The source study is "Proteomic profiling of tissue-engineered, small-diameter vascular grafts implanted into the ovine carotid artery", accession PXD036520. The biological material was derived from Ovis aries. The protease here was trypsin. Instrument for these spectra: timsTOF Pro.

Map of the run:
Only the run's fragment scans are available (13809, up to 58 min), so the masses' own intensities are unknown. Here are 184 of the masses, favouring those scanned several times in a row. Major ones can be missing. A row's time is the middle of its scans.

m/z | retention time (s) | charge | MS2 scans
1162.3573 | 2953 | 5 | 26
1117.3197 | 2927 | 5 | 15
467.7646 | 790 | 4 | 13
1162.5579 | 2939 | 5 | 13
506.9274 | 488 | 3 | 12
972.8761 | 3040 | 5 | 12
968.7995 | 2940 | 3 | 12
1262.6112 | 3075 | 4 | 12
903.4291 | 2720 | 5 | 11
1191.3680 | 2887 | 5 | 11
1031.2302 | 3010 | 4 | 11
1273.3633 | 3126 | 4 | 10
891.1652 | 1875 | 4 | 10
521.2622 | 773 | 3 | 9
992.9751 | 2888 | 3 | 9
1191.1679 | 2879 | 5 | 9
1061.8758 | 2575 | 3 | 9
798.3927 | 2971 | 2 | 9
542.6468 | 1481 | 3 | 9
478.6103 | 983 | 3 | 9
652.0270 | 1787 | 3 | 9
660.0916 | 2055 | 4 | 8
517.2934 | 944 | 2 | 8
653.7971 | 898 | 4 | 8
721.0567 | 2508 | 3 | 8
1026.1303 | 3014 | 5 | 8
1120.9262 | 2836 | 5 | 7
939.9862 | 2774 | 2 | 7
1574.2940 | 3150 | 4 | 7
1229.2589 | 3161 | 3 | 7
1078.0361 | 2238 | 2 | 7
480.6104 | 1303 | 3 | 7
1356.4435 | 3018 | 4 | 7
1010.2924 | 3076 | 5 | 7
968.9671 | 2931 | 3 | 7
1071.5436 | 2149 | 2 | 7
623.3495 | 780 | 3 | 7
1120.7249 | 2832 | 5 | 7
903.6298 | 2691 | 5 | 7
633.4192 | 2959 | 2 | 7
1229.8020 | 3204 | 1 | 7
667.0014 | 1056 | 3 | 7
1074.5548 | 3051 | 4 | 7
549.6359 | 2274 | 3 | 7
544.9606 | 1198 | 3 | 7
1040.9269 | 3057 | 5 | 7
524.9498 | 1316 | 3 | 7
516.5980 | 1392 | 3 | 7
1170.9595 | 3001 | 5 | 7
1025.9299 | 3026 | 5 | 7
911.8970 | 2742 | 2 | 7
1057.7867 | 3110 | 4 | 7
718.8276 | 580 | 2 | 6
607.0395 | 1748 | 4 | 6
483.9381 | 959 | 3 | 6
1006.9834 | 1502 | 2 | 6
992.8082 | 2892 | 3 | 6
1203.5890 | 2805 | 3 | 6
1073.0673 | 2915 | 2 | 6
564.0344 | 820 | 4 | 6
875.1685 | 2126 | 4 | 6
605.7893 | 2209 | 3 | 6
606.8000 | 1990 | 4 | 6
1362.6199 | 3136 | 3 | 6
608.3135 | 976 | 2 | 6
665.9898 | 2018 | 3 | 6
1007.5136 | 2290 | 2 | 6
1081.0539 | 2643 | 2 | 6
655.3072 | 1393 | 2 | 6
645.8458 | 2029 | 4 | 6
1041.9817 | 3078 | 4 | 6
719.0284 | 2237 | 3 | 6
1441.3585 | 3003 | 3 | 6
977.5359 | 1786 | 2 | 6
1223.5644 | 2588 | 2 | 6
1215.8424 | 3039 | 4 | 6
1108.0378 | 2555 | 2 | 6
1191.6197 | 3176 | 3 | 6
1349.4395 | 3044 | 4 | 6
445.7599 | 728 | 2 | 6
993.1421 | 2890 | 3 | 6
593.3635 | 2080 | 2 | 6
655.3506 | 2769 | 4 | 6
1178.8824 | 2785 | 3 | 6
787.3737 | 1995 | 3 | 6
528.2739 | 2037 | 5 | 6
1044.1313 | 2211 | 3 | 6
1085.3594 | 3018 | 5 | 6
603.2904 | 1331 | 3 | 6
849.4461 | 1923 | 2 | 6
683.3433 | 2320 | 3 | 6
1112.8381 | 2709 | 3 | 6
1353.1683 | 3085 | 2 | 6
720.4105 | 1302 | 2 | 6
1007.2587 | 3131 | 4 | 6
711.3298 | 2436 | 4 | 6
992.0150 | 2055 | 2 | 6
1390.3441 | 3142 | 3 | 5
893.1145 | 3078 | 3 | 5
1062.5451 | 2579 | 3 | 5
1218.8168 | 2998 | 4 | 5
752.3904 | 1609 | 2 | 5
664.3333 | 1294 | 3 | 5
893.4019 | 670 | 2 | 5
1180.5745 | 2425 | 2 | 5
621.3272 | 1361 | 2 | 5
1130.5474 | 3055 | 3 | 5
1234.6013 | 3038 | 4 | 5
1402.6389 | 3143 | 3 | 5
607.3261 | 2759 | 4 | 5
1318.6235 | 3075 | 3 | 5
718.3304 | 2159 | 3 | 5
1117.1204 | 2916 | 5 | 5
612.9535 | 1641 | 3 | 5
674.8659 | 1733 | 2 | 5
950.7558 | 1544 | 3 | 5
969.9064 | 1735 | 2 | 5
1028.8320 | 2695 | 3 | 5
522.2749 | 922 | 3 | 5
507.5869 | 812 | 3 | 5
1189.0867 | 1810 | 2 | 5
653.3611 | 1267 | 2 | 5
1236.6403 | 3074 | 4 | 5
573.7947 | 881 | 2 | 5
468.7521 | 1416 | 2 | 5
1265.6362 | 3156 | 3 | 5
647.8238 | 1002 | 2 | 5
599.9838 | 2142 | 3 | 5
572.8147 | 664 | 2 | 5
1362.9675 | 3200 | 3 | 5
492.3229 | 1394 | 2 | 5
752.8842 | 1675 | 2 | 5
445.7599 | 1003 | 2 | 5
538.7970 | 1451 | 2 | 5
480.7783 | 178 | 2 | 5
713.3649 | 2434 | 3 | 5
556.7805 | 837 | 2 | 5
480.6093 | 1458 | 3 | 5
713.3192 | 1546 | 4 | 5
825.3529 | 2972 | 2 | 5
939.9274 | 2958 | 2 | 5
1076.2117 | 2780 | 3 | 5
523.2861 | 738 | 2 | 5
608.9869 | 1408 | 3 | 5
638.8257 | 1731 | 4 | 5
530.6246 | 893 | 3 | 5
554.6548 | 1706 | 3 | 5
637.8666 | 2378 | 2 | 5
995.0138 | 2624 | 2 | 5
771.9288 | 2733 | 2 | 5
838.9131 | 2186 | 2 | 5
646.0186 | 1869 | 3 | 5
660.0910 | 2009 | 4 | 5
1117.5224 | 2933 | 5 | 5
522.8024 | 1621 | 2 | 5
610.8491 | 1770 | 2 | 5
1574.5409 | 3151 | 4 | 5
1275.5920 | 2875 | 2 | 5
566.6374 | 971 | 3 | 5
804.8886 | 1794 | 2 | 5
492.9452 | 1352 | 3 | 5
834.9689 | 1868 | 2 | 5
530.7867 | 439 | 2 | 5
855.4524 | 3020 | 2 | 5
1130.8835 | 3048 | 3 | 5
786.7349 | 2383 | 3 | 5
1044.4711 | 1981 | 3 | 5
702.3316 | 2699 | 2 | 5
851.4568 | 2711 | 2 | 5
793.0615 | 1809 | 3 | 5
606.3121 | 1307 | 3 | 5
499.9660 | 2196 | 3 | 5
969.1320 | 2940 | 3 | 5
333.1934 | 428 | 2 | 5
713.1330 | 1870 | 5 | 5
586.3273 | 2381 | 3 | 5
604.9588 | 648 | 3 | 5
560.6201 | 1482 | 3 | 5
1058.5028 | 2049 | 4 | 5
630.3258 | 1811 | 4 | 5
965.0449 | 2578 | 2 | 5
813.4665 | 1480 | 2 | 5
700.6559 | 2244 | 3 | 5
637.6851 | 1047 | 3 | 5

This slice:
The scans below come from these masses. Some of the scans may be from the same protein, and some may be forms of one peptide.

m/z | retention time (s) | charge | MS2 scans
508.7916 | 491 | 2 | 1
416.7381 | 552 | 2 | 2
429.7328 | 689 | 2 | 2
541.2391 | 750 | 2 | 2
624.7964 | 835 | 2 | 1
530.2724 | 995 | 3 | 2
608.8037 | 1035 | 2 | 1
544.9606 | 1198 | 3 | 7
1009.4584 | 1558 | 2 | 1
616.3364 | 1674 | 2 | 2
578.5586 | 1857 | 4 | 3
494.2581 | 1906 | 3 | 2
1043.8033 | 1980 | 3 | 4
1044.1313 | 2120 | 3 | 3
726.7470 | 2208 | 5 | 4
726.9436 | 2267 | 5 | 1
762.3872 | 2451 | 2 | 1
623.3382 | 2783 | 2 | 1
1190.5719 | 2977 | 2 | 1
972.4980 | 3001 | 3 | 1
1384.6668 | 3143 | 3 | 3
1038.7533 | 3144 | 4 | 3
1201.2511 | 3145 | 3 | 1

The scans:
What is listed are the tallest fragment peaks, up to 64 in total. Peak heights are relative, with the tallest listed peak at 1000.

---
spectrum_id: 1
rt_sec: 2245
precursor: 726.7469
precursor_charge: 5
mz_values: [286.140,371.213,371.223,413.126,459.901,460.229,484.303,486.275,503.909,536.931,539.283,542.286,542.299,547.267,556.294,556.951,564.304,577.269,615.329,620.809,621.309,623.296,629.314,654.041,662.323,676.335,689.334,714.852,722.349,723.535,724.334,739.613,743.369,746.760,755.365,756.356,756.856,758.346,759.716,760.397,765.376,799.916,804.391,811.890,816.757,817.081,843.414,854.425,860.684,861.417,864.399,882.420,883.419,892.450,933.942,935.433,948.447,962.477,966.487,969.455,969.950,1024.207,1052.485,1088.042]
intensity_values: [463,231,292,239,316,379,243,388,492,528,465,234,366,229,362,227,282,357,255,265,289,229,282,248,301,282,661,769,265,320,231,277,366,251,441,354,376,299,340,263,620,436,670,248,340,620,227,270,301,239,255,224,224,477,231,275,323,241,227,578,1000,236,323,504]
Peptide: LRVDKNSWQEGDTYAC(cam)VVMHEALHNHYTQK 0.90
Source protein: Uncharacterized protein (A0AC11DIZ4)
Ion assignments: {"459.90": "y11³⁺", "539.28": "y4", "556.29": "y9²⁺", "564.30": "b9²⁺", "620.81": "y10²⁺", "621.31": "y10²⁺ M+1", "676.34": "y5", "689.33": "y11²⁺", "714.85": "b12²⁺", "756.36": "b13-H2O²⁺", "756.86": "b13-NH3²⁺", "765.38": "b13²⁺", "804.39": "y13²⁺", "882.42": "b15²⁺", "933.94": "y15²⁺", "969.46": "y16²⁺", "969.95": "y16²⁺ M+1", "1052.49": "b18-H2O²⁺"}

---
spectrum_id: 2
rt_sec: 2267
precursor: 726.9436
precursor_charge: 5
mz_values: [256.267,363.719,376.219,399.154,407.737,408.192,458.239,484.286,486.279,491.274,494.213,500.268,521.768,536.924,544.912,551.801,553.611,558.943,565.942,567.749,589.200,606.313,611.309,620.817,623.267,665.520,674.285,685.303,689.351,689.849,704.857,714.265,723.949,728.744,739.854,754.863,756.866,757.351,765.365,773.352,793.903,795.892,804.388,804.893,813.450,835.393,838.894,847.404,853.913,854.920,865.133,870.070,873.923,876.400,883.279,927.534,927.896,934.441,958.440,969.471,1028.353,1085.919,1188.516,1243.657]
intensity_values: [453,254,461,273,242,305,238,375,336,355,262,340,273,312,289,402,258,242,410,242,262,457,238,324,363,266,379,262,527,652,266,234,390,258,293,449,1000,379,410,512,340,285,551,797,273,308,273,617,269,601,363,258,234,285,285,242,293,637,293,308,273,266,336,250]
Peptide: LRVDKNSWQEGDTYAC(cam)VVMHEALHNHYTQK via the M+1 peak 0.40; LRVDKNSWQ(deam)EGDTYAC(cam)VVMHEALHNHYTQK 0.20; LRVDKNSWQEGDTYAC(cam)VVMHEALHN(deam)HYTQK 0.10; none of these 0.30
Source protein: Uncharacterized protein (A0AC11DIZ4), if the peptide is right
Ion assignments (first sequence): {"363.72": "b6²⁺", "376.22": "y3", "484.29": "b4", "491.27": "b8-H2O²⁺", "500.27": "b8²⁺", "620.82": "y10²⁺", "754.86": "y12²⁺", "756.87": "b13-NH3²⁺", "765.37": "b13²⁺", "773.35": "y6-NH3", "795.89": "y13-NH3²⁺", "804.39": "y13²⁺", "804.89": "y13²⁺ M+1", "813.45": "b7", "853.91": "y14²⁺", "873.92": "b15-NH3²⁺", "969.47": "y16²⁺"}

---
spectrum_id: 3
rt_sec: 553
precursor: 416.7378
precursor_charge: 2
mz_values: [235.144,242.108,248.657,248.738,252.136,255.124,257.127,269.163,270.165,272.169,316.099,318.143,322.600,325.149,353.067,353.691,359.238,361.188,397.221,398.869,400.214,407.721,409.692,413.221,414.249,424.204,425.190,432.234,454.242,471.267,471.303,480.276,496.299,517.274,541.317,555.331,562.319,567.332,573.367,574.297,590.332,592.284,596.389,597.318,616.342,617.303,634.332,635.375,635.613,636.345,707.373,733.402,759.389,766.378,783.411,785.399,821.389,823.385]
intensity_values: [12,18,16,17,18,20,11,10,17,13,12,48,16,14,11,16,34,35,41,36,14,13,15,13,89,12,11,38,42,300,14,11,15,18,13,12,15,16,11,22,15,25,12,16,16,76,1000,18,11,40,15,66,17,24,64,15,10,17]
Peptide: VVYGPAAR 0.99
Source protein: Ectonucleotide pyrophosphatase/phosphodiesterase 1 (ENPP1, A0AC11C3U3)
Ion assignments: {"318.14": "int YGP", "397.22": "y4-NH3", "414.25": "y4", "454.24": "y5-NH3", "471.27": "y5", "617.30": "y6-NH3", "634.33": "y6", "733.40": "y7"}

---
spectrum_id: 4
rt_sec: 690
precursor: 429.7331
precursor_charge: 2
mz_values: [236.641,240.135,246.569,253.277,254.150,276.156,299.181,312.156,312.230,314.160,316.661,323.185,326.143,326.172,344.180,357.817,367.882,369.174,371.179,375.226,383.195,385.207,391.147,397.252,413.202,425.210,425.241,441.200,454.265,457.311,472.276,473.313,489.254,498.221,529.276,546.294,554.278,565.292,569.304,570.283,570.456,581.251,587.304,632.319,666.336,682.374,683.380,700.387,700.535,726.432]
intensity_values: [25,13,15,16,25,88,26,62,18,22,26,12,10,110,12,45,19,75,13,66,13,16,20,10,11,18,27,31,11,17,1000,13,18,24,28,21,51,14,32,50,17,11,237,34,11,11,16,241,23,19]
Peptide: GTLDPVEK 0.99
Source protein: CXADR-like membrane protein (JEQ12_006026, A0A835ZSZ7)
Ion assignments: {"236.64": "y4²⁺", "254.15": "b3-H2O", "276.16": "y2", "312.16": "int DPV", "326.17": "int LDP", "369.17": "b4-H2O", "375.23": "y3", "425.24": "int LDPV", "441.20": "int DPVE", "454.27": "y4-H2O", "472.28": "y4", "565.29": "b6-H2O", "570.28": "y5-NH3", "587.30": "y5", "682.37": "y6-H2O", "700.39": "y6"}

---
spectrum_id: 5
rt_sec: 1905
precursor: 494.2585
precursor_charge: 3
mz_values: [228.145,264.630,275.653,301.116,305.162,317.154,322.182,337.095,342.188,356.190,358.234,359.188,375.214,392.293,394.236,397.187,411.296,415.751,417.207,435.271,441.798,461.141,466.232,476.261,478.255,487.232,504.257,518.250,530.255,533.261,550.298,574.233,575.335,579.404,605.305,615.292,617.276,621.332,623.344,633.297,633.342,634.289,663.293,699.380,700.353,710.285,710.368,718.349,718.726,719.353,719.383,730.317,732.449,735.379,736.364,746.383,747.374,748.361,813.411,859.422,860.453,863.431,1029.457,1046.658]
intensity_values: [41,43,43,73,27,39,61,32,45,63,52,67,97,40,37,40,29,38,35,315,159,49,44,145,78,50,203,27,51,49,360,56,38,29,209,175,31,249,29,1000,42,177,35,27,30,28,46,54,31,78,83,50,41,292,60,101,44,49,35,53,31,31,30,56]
Peptide: ARFEELNADLFR 0.99
Source protein: CXADR-like membrane protein (JEQ12_006026, A0A835ZSZ7)
Ion assignments: {"228.15": "b2", "275.65": "y4²⁺", "301.12": "int NAD", "305.16": "y2-NH3", "317.15": "b5²⁺", "359.19": "y6-H2O²⁺", "375.21": "b3", "435.27": "y3", "466.23": "b8²⁺", "476.26": "a4", "487.23": "b4-NH3", "504.26": "b4", "550.30": "y4", "605.31": "a5", "615.29": "b5-H2O", "621.33": "y5", "633.30": "b5", "718.35": "y6-NH3", "735.38": "y6", "746.38": "b6", "1029.46": "b9-NH3"}

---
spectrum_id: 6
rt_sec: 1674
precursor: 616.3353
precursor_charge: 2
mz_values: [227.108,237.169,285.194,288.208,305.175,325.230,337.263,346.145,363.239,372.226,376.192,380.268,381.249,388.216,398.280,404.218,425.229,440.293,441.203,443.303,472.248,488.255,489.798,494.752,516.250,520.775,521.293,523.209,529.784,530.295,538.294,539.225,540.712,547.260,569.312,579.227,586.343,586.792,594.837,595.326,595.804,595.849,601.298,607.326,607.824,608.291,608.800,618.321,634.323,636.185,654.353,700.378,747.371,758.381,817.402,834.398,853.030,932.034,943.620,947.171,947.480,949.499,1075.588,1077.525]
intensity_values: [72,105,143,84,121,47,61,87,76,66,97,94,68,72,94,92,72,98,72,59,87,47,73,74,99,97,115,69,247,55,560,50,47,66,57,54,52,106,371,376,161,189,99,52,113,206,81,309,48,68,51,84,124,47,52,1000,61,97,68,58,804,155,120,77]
Peptide: (carb)-LKLSEELSGGR 0.80; none of these 0.20
Source protein: Uncharacterized protein (JEQ12_009660, A0A6P3YG29), if the peptide is right
Ion assignments: {"285.19": "b2", "376.19": "y4", "380.27": "b3-H2O", "381.25": "b3-NH3", "398.28": "b3", "472.25": "y5-NH3", "520.78": "b10-NH3²⁺", "529.78": "y10-NH3²⁺", "538.29": "y10²⁺", "601.30": "y6-NH3", "607.33": "p-H2O²⁺", "607.82": "p-NH3²⁺", "618.32": "y6", "747.37": "y7", "834.40": "y8", "947.48": "y9", "1075.59": "y10"}

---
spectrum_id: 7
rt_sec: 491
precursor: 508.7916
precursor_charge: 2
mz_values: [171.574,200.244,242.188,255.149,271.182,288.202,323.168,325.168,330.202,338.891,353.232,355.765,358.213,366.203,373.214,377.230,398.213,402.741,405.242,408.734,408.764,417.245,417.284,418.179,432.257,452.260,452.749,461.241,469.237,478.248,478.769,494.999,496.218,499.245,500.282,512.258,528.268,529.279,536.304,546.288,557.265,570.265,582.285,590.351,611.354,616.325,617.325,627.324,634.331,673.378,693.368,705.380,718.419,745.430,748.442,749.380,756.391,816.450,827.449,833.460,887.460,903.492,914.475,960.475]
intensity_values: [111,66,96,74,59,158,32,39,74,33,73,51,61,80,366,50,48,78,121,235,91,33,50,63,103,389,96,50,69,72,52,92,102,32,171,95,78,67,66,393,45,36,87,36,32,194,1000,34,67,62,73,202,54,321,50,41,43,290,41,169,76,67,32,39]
Peptide: ISAKAEELR 0.99
Source protein: Apolipoprotein A4 (APOA4, A0AC11CKK6)
Ion assignments: {"271.18": "y2-NH3", "288.20": "y2", "373.21": "y6²⁺", "408.73": "y7²⁺", "417.25": "y3", "500.28": "p-NH3²⁺", "528.27": "y4-H2O", "546.29": "y4", "617.33": "y5", "745.43": "y6", "816.45": "y7", "903.49": "y8"}

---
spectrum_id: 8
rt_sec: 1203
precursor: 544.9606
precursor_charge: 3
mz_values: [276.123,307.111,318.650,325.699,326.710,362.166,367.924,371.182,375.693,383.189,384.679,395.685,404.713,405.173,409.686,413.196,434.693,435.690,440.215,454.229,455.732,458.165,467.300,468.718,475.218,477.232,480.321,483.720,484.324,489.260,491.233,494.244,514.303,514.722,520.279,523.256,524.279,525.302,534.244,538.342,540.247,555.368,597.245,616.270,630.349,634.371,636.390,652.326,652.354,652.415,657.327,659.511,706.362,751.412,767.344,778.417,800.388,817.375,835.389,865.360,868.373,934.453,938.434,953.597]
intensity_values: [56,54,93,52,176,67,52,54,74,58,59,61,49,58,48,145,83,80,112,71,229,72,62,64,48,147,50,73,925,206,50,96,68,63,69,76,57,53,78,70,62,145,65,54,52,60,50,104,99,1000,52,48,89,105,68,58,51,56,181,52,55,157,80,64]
Peptide: (carb)-C(cam)KVHNEGLPAPIVR 0.15; C(cam)K(carb)VHNEGLPAPIVR 0.10; none of these 0.75
The peaks do not settle the modification site.
Source protein: Uncharacterized protein (A0AC11DIZ4), if the peptide is right
Ion assignments (first sequence): {"276.12": "b4-NH3²⁺", "326.71": "y6²⁺", "413.20": "b3-H2O", "434.69": "b7²⁺", "467.30": "y4-NH3", "484.32": "y4", "491.23": "b8²⁺", "555.37": "y5", "652.42": "y6", "868.37": "b7"}

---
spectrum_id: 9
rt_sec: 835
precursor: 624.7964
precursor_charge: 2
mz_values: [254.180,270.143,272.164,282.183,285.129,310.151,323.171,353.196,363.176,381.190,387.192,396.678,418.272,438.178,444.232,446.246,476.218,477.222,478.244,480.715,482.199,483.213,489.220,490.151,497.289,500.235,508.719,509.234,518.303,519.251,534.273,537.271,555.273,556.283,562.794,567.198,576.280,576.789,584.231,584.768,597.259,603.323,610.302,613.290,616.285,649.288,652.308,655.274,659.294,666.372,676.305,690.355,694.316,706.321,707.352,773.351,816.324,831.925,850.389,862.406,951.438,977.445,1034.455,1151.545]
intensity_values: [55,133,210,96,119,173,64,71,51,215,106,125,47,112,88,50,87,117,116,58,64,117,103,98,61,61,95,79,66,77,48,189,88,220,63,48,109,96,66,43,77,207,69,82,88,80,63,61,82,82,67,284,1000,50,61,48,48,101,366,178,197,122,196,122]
Peptide: HTAAPTDPADGPV 0.99
Source protein: Proteolipid protein 2 (PLP2, Q28597)
Ion assignments: {"270.14": "int APT", "272.16": "y3", "310.15": "b3", "353.20": "a4", "363.18": "b4-H2O", "381.19": "b4", "387.19": "y4", "478.24": "b5", "489.22": "b10²⁺", "508.72": "b11-H2O²⁺", "537.27": "y6-H2O", "555.27": "y6", "616.29": "p-NH3²⁺", "676.31": "b7-H2O", "694.32": "b7", "773.35": "b8-H2O", "850.39": "y9-H2O", "862.41": "b9", "977.45": "b10", "1034.46": "b11"}

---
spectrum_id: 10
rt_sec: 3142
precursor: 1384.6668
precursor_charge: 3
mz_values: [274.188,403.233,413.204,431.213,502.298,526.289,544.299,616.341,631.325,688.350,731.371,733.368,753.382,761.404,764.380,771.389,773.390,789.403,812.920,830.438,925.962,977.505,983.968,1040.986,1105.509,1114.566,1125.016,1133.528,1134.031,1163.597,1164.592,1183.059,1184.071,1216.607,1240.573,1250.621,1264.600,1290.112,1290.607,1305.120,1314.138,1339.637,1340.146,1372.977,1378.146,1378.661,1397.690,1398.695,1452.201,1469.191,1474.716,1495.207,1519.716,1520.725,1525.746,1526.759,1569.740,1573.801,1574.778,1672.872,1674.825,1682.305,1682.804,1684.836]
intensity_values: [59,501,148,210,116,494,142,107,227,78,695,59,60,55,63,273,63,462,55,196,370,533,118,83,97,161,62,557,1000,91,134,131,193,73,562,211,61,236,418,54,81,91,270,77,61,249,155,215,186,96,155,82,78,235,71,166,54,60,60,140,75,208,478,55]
Peptide: DTLTISGTPEVTC(cam)VVVDVGQDDPEVQFSWFVDNVEVR 0.99
Source protein: Uncharacterized protein (A0AC11DIZ4)
Ion assignments: {"274.19": "y2", "403.23": "y3", "413.20": "b4-H2O", "431.21": "b4", "502.30": "y4", "526.29": "b5-H2O", "544.30": "b5", "616.34": "y5", "631.33": "b6", "688.35": "b7", "731.37": "y6", "761.40": "a8", "771.39": "b8-H2O", "789.40": "b8", "812.92": "y13²⁺", "830.44": "y7", "925.96": "y15²⁺", "977.51": "y8", "1040.99": "y17²⁺", "1114.57": "b11", "1125.02": "y19-NH3²⁺", "1133.53": "y19²⁺", "1134.03": "y19²⁺ M+1", "1163.60": "y9", "1183.06": "y20²⁺", "1240.57": "y21²⁺", "1250.62": "y10", "1290.11": "y22²⁺", "1290.61": "y22²⁺ M+1", "1339.64": "y23²⁺", "1340.15": "y23²⁺ M+1", "1378.66": "p-H2O³⁺", "1397.69": "y11", "1398.70": "y11 M+1", "1469.19": "y25²⁺", "1474.72": "b14", "1519.72": "y26²⁺", "1525.75": "y12", "1573.80": "b15", "1672.87": "b16", "1682.31": "y29²⁺", "1682.80": "y29²⁺ M+1"}

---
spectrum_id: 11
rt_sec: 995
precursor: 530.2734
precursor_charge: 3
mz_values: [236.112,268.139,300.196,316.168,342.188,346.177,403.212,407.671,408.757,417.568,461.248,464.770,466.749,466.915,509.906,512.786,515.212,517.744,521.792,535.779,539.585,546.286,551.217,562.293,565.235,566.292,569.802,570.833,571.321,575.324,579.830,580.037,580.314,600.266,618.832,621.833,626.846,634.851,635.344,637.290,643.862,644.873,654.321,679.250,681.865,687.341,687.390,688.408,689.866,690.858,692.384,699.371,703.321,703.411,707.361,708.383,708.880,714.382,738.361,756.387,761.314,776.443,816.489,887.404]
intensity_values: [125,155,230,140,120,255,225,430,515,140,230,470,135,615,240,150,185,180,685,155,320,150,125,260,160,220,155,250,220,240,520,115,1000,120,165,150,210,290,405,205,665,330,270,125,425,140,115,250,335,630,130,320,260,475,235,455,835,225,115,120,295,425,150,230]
Peptide: (ac)-MEQVNELKEKGNK 0.99
Source protein: Stress induced phosphoprotein 1 (STIP1, A0AC11ELJ4)
Ion assignments: {"408.76": "y7²⁺", "464.77": "y8-NH3²⁺", "521.79": "y9-NH3²⁺", "570.83": "y10-H2O²⁺", "571.32": "y10-NH3²⁺", "575.32": "y5", "579.83": "y10²⁺", "634.85": "y11-H2O²⁺", "635.34": "y11-NH3²⁺", "643.86": "y11²⁺", "699.37": "y12-H2O²⁺", "703.41": "y6", "708.38": "y12²⁺", "816.49": "y7"}

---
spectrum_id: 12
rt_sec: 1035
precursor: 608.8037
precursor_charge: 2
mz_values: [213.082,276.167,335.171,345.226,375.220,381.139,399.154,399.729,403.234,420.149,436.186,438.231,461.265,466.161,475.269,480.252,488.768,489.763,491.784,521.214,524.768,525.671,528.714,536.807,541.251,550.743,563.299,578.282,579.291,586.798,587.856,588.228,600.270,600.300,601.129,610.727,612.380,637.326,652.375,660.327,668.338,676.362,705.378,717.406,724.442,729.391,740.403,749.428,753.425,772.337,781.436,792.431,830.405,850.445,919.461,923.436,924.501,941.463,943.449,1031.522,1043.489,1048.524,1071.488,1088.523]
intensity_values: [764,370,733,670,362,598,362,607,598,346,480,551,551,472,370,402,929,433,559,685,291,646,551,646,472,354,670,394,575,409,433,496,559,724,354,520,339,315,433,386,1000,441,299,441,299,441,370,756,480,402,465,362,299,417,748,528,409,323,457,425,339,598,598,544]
Peptide: (pyro)-QETGLRLC(cam)EK 0.99
Source protein: Actin related protein 2/3 complex subunit 3 (ARPC3, A0AC11D6C4)
Ion assignments: {"381.14": "b4-H2O", "399.15": "b4", "436.19": "y3", "480.25": "y8-NH3²⁺", "488.77": "y8²⁺", "600.30": "p-NH3²⁺", "668.34": "b6", "705.38": "y5", "753.43": "a7", "781.44": "b7", "923.44": "b8-H2O", "941.46": "b8", "1088.52": "y9-NH3"}

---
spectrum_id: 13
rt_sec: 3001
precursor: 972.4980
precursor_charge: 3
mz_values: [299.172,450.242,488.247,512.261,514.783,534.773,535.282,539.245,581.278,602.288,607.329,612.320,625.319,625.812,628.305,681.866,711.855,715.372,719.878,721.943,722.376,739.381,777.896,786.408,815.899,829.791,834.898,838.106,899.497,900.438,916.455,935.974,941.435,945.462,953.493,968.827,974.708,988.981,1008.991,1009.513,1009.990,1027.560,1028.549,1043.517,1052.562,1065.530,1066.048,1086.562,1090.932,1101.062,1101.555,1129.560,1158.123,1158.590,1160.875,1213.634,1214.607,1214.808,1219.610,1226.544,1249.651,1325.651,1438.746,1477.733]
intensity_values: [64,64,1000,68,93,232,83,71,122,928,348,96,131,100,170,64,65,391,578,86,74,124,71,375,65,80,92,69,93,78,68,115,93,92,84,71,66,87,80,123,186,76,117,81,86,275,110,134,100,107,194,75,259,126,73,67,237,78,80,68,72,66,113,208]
Peptide: NDRIEPLTFYLDPQWQLALNPSER 0.99
Source protein: Ectonucleotide pyrophosphatase/phosphodiesterase 1 (ENPP1, A0AC11C3U3)
Ion assignments: {"299.17": "int ALN", "488.25": "y4", "534.77": "b9-H2O²⁺", "602.29": "y5", "607.33": "y10²⁺", "625.32": "b10²⁺", "628.31": "b5", "681.87": "b11²⁺", "715.37": "y6", "719.88": "y12²⁺", "739.38": "b12²⁺", "786.41": "y7", "899.50": "y8", "935.97": "b15-H2O²⁺", "988.98": "y16²⁺", "1008.99": "b16²⁺", "1027.56": "y9", "1065.53": "b17²⁺", "1086.56": "b9", "1101.06": "b18²⁺", "1101.56": "b18²⁺ M+1", "1213.63": "y10", "1214.61": "b20²⁺", "1438.75": "y12", "1477.73": "b12"}

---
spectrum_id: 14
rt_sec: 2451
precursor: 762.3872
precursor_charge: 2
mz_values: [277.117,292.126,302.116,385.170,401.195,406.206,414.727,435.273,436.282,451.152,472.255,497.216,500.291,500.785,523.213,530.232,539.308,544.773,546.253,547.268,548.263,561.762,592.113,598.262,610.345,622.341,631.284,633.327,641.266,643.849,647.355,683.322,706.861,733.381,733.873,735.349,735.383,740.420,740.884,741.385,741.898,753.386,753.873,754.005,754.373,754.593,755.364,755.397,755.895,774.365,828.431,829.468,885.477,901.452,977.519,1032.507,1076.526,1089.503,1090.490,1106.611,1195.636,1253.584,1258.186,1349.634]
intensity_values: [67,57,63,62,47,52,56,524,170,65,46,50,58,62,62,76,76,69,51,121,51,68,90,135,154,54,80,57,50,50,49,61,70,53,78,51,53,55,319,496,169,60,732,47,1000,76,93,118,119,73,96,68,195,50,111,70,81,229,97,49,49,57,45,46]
Peptide: no confident match

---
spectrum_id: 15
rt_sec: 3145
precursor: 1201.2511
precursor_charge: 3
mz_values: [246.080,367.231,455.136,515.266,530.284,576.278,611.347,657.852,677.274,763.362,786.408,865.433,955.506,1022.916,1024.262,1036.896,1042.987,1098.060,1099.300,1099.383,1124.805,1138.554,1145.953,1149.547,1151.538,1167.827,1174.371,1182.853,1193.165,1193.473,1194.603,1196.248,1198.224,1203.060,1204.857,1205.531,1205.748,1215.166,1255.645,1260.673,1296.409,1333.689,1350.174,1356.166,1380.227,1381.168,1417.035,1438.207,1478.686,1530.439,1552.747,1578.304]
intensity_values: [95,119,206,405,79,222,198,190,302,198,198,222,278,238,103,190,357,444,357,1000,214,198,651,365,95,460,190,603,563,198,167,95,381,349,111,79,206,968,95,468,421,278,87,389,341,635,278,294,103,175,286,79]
Peptide: unassigned

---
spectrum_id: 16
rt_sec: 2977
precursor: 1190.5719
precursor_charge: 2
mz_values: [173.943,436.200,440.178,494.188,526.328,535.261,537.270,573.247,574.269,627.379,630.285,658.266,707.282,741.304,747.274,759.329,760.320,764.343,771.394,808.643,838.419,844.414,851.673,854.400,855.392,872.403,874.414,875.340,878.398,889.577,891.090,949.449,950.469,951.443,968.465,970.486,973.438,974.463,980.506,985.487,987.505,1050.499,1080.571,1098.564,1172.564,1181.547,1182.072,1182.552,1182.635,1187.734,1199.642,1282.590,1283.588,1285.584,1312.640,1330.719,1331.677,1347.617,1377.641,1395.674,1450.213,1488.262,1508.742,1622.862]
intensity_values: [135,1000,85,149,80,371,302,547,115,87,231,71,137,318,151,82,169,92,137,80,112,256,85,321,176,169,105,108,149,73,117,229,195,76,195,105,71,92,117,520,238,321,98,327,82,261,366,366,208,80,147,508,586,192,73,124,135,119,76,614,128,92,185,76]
Peptide: ELTNDGELILTMTADDIVC(cam)TR 0.99
Source protein: Nestin (JEQ12_000994, A0A836APV3)
Ion assignments: {"436.20": "y3", "535.26": "y4", "573.25": "b5", "630.29": "b6", "741.30": "b7-H2O", "759.33": "b7", "844.41": "a8", "854.40": "b8-H2O", "855.39": "b8-NH3", "872.40": "b8", "878.40": "y7", "949.45": "y8", "968.47": "b9-NH3", "985.49": "b9", "1050.50": "y9", "1080.57": "b10-H2O", "1098.56": "b10", "1181.55": "y10", "1182.07": "p-NH3²⁺", "1182.55": "y10 M+1", "1199.64": "b11", "1282.59": "y11", "1283.59": "y11 M+1", "1312.64": "b12-H2O", "1377.64": "y12-H2O", "1395.67": "y12", "1508.74": "y13"}

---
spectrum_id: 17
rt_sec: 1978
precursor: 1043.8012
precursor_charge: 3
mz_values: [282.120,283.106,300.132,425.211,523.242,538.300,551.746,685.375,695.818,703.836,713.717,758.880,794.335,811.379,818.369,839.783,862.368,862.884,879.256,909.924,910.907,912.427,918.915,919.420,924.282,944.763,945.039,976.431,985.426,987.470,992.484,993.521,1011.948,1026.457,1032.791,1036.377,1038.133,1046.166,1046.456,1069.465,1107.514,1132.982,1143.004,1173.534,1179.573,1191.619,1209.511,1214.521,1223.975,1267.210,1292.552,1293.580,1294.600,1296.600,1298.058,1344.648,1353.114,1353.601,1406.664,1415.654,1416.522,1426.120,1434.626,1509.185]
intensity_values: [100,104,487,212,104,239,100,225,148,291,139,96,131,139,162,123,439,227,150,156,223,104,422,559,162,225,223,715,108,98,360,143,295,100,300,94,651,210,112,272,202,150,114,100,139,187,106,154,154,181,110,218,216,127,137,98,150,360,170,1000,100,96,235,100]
Peptide: NGQPESEDKYGTTTSQLDADGSYFLYSR 0.90
Source protein: Uncharacterized protein (A0AC11DIZ4)
Ion assignments: {"282.12": "b3-H2O", "283.11": "b3-NH3", "300.13": "b3", "425.21": "y3", "538.30": "y4", "685.38": "y5", "703.84": "y12²⁺", "811.38": "y14²⁺", "862.37": "b16²⁺", "909.92": "b17-H2O²⁺", "912.43": "y16²⁺", "918.92": "b17²⁺", "919.42": "b17²⁺ M+1", "976.43": "b18²⁺", "985.43": "b9", "992.48": "y8", "1011.95": "b19²⁺", "1038.13": "p-NH3³⁺", "1069.47": "b20²⁺", "1107.51": "y9", "1132.98": "b22-NH3²⁺", "1214.52": "b23-NH3²⁺", "1293.58": "y11", "1353.11": "b25²⁺", "1406.66": "y12", "1415.65": "y25²⁺", "1426.12": "b26-NH3²⁺", "1434.63": "b26²⁺"}

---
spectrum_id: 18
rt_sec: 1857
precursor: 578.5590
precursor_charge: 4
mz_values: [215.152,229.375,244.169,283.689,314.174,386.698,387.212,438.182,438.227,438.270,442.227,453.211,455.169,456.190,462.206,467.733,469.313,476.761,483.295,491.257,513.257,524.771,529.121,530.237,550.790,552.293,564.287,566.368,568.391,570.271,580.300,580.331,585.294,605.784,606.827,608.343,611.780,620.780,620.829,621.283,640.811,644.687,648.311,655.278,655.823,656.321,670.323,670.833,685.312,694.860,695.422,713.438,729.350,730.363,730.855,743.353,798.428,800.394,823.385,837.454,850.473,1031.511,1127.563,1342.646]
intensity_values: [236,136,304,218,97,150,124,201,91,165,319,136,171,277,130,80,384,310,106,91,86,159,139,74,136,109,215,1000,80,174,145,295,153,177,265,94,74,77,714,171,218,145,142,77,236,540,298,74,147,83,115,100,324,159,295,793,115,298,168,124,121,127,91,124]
Peptide: C(pyrocam)SKPPC(cam)VSRPSVFIFPPKPK 0.35; none of these 0.65
Source protein: Uncharacterized protein (A0AC11DIZ4), if the peptide is right
Ion assignments: {"244.17": "y2", "283.69": "y5²⁺", "438.18": "b4-H2O", "456.19": "b4", "469.31": "y4", "566.37": "y5", "611.78": "b11-NH3²⁺", "713.44": "y6", "743.35": "b13²⁺"}

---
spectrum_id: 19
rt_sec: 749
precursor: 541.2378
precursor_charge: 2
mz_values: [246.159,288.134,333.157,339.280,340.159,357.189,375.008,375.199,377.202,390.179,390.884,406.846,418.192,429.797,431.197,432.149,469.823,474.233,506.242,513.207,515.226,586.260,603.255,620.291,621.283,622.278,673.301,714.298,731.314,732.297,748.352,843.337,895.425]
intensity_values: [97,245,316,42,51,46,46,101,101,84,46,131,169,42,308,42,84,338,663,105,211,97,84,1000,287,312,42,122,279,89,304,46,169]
Peptide: EGFQNMEAR 0.99
Source protein: Stress induced phosphoprotein 1 (STIP1, A0AC11ELJ4)
Ion assignments: {"246.16": "y2", "357.19": "y3-H2O", "375.20": "y3", "390.18": "int FQN", "506.24": "y4", "603.26": "y5-NH3", "620.29": "y5", "731.31": "y6-NH3", "748.35": "y6", "895.43": "y7"}

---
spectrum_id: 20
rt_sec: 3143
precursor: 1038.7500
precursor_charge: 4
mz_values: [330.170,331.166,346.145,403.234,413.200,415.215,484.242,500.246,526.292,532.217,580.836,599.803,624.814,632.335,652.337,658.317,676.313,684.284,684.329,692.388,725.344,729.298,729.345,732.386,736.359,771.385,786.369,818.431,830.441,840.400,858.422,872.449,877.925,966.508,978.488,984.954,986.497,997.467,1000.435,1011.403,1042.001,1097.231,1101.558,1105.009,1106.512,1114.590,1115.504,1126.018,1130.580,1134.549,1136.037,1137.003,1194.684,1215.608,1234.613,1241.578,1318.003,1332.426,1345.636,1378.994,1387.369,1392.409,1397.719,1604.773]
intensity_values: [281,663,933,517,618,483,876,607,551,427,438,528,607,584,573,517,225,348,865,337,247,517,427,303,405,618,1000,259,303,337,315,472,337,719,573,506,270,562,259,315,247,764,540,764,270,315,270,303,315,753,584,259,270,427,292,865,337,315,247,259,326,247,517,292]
Peptide: DTLTISGTPEVTC(cam)VVVDVGQDDPEVQFSWFVDNVEVR 0.60; none of these 0.40
Source protein: Uncharacterized protein (A0AC11DIZ4), if the peptide is right
Ion assignments: {"330.17": "b3", "403.23": "y3", "413.20": "b4-H2O", "526.29": "b5-H2O", "771.39": "b8-H2O", "830.44": "y7", "997.47": "b10-H2O", "1105.01": "y18²⁺", "1215.61": "b12"}

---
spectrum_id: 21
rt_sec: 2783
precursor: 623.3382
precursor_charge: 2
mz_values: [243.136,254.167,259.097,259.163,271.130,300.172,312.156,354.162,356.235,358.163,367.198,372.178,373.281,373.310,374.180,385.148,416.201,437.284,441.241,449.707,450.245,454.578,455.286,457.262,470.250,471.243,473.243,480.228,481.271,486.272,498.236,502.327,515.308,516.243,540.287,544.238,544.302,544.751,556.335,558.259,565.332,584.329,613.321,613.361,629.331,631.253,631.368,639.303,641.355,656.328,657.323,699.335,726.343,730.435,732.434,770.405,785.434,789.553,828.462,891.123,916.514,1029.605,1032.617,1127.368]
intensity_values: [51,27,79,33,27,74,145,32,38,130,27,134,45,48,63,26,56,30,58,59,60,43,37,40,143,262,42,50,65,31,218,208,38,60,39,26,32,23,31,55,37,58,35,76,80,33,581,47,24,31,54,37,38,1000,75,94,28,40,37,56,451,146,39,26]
Peptide: ESLWVEELLK 0.99
Source protein: Ectonucleotide pyrophosphatase/phosphodiesterase 1 (ENPP1, A0AC11C3U3)
Ion assignments: {"243.14": "int EL", "300.17": "int LW", "312.16": "b3-H2O", "358.16": "int VEE", "372.18": "int EEL", "373.28": "y3", "450.25": "y7-NH3²⁺", "471.24": "int VEEL", "486.27": "int SLWV", "498.24": "b4-H2O", "502.33": "y4", "515.31": "y8²⁺", "516.24": "b4", "544.24": "int WVEE", "613.36": "y5-H2O", "631.37": "y5", "726.34": "b6-H2O", "730.44": "y6", "916.51": "y7", "1029.61": "y8"}

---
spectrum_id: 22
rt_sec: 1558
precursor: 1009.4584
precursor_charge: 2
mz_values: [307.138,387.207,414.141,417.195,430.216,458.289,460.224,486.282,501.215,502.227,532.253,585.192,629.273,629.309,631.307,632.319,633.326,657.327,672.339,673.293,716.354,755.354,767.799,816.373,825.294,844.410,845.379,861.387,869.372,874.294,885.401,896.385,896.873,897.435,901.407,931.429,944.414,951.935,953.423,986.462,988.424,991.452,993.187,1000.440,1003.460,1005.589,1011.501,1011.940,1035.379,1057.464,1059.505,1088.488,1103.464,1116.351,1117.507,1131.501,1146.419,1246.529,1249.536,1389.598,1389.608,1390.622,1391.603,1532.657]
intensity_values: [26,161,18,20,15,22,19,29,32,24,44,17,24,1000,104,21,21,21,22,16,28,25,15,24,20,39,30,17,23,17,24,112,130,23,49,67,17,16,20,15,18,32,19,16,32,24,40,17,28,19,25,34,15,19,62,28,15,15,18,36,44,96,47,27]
Peptide: LIC(cam)VGNDEWSSQPPQC(cam)K 0.99
Source protein: Membrane cofactor protein (JEQ12_004006, A0A835ZX79)
Ion assignments: {"307.14": "y2", "387.21": "b3", "486.28": "b4", "532.25": "y4", "629.31": "y5", "657.33": "b6", "816.37": "y14²⁺", "844.41": "y7", "896.39": "y15²⁺", "901.41": "b8", "931.43": "y8", "944.41": "y16-NH3²⁺", "1000.44": "p-H2O²⁺", "1117.51": "y9", "1246.53": "y10", "1389.61": "b12", "1532.66": "y13"}

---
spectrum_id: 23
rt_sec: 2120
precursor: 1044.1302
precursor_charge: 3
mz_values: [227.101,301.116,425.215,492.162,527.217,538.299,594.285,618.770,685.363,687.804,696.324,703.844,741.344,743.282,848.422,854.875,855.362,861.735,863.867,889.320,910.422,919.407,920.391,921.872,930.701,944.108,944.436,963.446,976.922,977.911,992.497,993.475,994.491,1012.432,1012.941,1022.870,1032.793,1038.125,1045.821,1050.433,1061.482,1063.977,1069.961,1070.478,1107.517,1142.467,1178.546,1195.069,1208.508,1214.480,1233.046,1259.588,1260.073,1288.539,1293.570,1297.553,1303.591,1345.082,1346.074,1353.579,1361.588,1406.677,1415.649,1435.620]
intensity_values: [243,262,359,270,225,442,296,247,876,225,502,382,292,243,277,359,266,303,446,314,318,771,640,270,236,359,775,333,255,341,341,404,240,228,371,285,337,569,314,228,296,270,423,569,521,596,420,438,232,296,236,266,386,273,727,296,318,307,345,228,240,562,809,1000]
Compared with scan 17, the neutral mass is about 0.99 Da heavier. Shared peaks include that scan's y4, y5, y8, y9, y11, y12, y12²⁺ and y25²⁺. Moved by the same mass, divided by the ion's charge: scan 17's b3 to 301.12, b17²⁺ to 919.41, b18²⁺ to 976.92, b19²⁺ to 1012.43, b20²⁺ to 1069.96.
Peptide: N(deam)GQPESEDKYGTTTSQLDADGSYFLYSR 0.85; NGQ(deam)PESEDKYGTTTSQLDADGSYFLYSR 0.05
The peaks do not settle the modification site.
Source protein: Uncharacterized protein (A0AC11DIZ4)
Ion assignments (first sequence): {"301.12": "b3", "425.22": "y3", "527.22": "b5", "538.30": "y4", "685.36": "y5", "703.84": "y12²⁺", "743.28": "b7", "848.42": "y6", "919.41": "b17²⁺", "976.92": "b18²⁺", "992.50": "y8", "1012.43": "b19²⁺", "1012.94": "b19²⁺ M+1", "1038.13": "p-H2O³⁺", "1063.98": "y19-H2O²⁺", "1069.96": "b20²⁺", "1107.52": "y9", "1178.55": "y10", "1288.54": "b24-NH3²⁺", "1293.57": "y11", "1345.08": "b25-NH3²⁺", "1353.58": "b25²⁺", "1406.68": "y12", "1415.65": "y25²⁺"}

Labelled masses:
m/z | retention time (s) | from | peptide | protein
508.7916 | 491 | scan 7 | ISAKAEELR | APOA4
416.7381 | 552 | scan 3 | VVYGPAAR | ENPP1
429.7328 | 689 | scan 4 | GTLDPVEK | CXADR-like membrane protein (A0A835ZSZ7)
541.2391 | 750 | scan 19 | EGFQNMEAR | STIP1
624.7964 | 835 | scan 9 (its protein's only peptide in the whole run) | HTAAPTDPADGPV | PLP2 (rests on one peptide)
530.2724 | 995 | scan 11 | (ac)-MEQVNELKEKGNK | STIP1
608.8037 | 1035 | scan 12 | (pyro)-QETGLRLC(cam)EK | ARPC3
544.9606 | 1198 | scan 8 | (carb)-C(cam)KVHNEGLPAPIVR (only a guess) | Uncharacterized protein (A0AC11DIZ4), if the peptide is right
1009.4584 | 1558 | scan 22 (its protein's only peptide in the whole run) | LIC(cam)VGNDEWSSQPPQC(cam)K | Membrane cofactor protein (A0A835ZX79) (rests on one peptide)
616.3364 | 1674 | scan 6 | (carb)-LKLSEELSGGR (uncertain) | Uncharacterized protein (A0A6P3YG29), if the peptide is right
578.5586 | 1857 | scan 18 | C(pyrocam)SKPPC(cam)VSRPSVFIFPPKPK (only a guess) | Uncharacterized protein (A0AC11DIZ4), if the peptide is right
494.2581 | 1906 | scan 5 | ARFEELNADLFR | CXADR-like membrane protein (A0A835ZSZ7)
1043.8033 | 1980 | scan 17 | NGQPESEDKYGTTTSQLDADGSYFLYSR | Uncharacterized protein (A0AC11DIZ4)
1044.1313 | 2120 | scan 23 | N(deam)GQPESEDKYGTTTSQLDADGSYFLYSR (site uncertain) | Uncharacterized protein (A0AC11DIZ4)
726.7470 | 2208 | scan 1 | LRVDKNSWQEGDTYAC(cam)VVMHEALHNHYTQK | Uncharacterized protein (A0AC11DIZ4)
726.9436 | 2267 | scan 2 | LRVDKNSWQEGDTYAC(cam)VVMHEALHNHYTQK via the M+1 peak (only a guess) | Uncharacterized protein (A0AC11DIZ4), if the peptide is right
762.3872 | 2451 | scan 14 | unknown | -
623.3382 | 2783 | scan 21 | ESLWVEELLK | ENPP1
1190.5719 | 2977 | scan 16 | ELTNDGELILTMTADDIVC(cam)TR | Nestin (A0A836APV3)
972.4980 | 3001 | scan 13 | NDRIEPLTFYLDPQWQLALNPSER | ENPP1
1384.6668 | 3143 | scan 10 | DTLTISGTPEVTC(cam)VVVDVGQDDPEVQFSWFVDNVEVR | Uncharacterized protein (A0AC11DIZ4)
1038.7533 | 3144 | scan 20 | DTLTISGTPEVTC(cam)VVVDVGQDDPEVQFSWFVDNVEVR (uncertain) | Uncharacterized protein (A0AC11DIZ4), if the peptide is right
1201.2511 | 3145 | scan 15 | unknown | -

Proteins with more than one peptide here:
- Scans 1, 10, 17 and 23: 3 peptides of Uncharacterized protein (A0AC11DIZ4). These scans cover residues 99-135 and 234-291 of its 624 residues. Scans 2, 8, 18 and 20 may belong here too.
- Scans 3, 13 and 21: 3 peptides of Ectonucleotide pyrophosphatase/phosphodiesterase 1 (ENPP1, A0AC11C3U3). These scans cover residues 449-456, 504-527 and 873-882 of its 924 residues.
- Scans 4 and 5: 2 peptides of CXADR-like membrane protein (JEQ12_006026, A0A835ZSZ7). These scans cover residues 633-652 of its 983 residues.
- Scans 11 and 19: 2 peptides of Stress induced phosphoprotein 1 (STIP1, A0AC11ELJ4). These scans cover residues 57-69 and 166-174 of its 599 residues.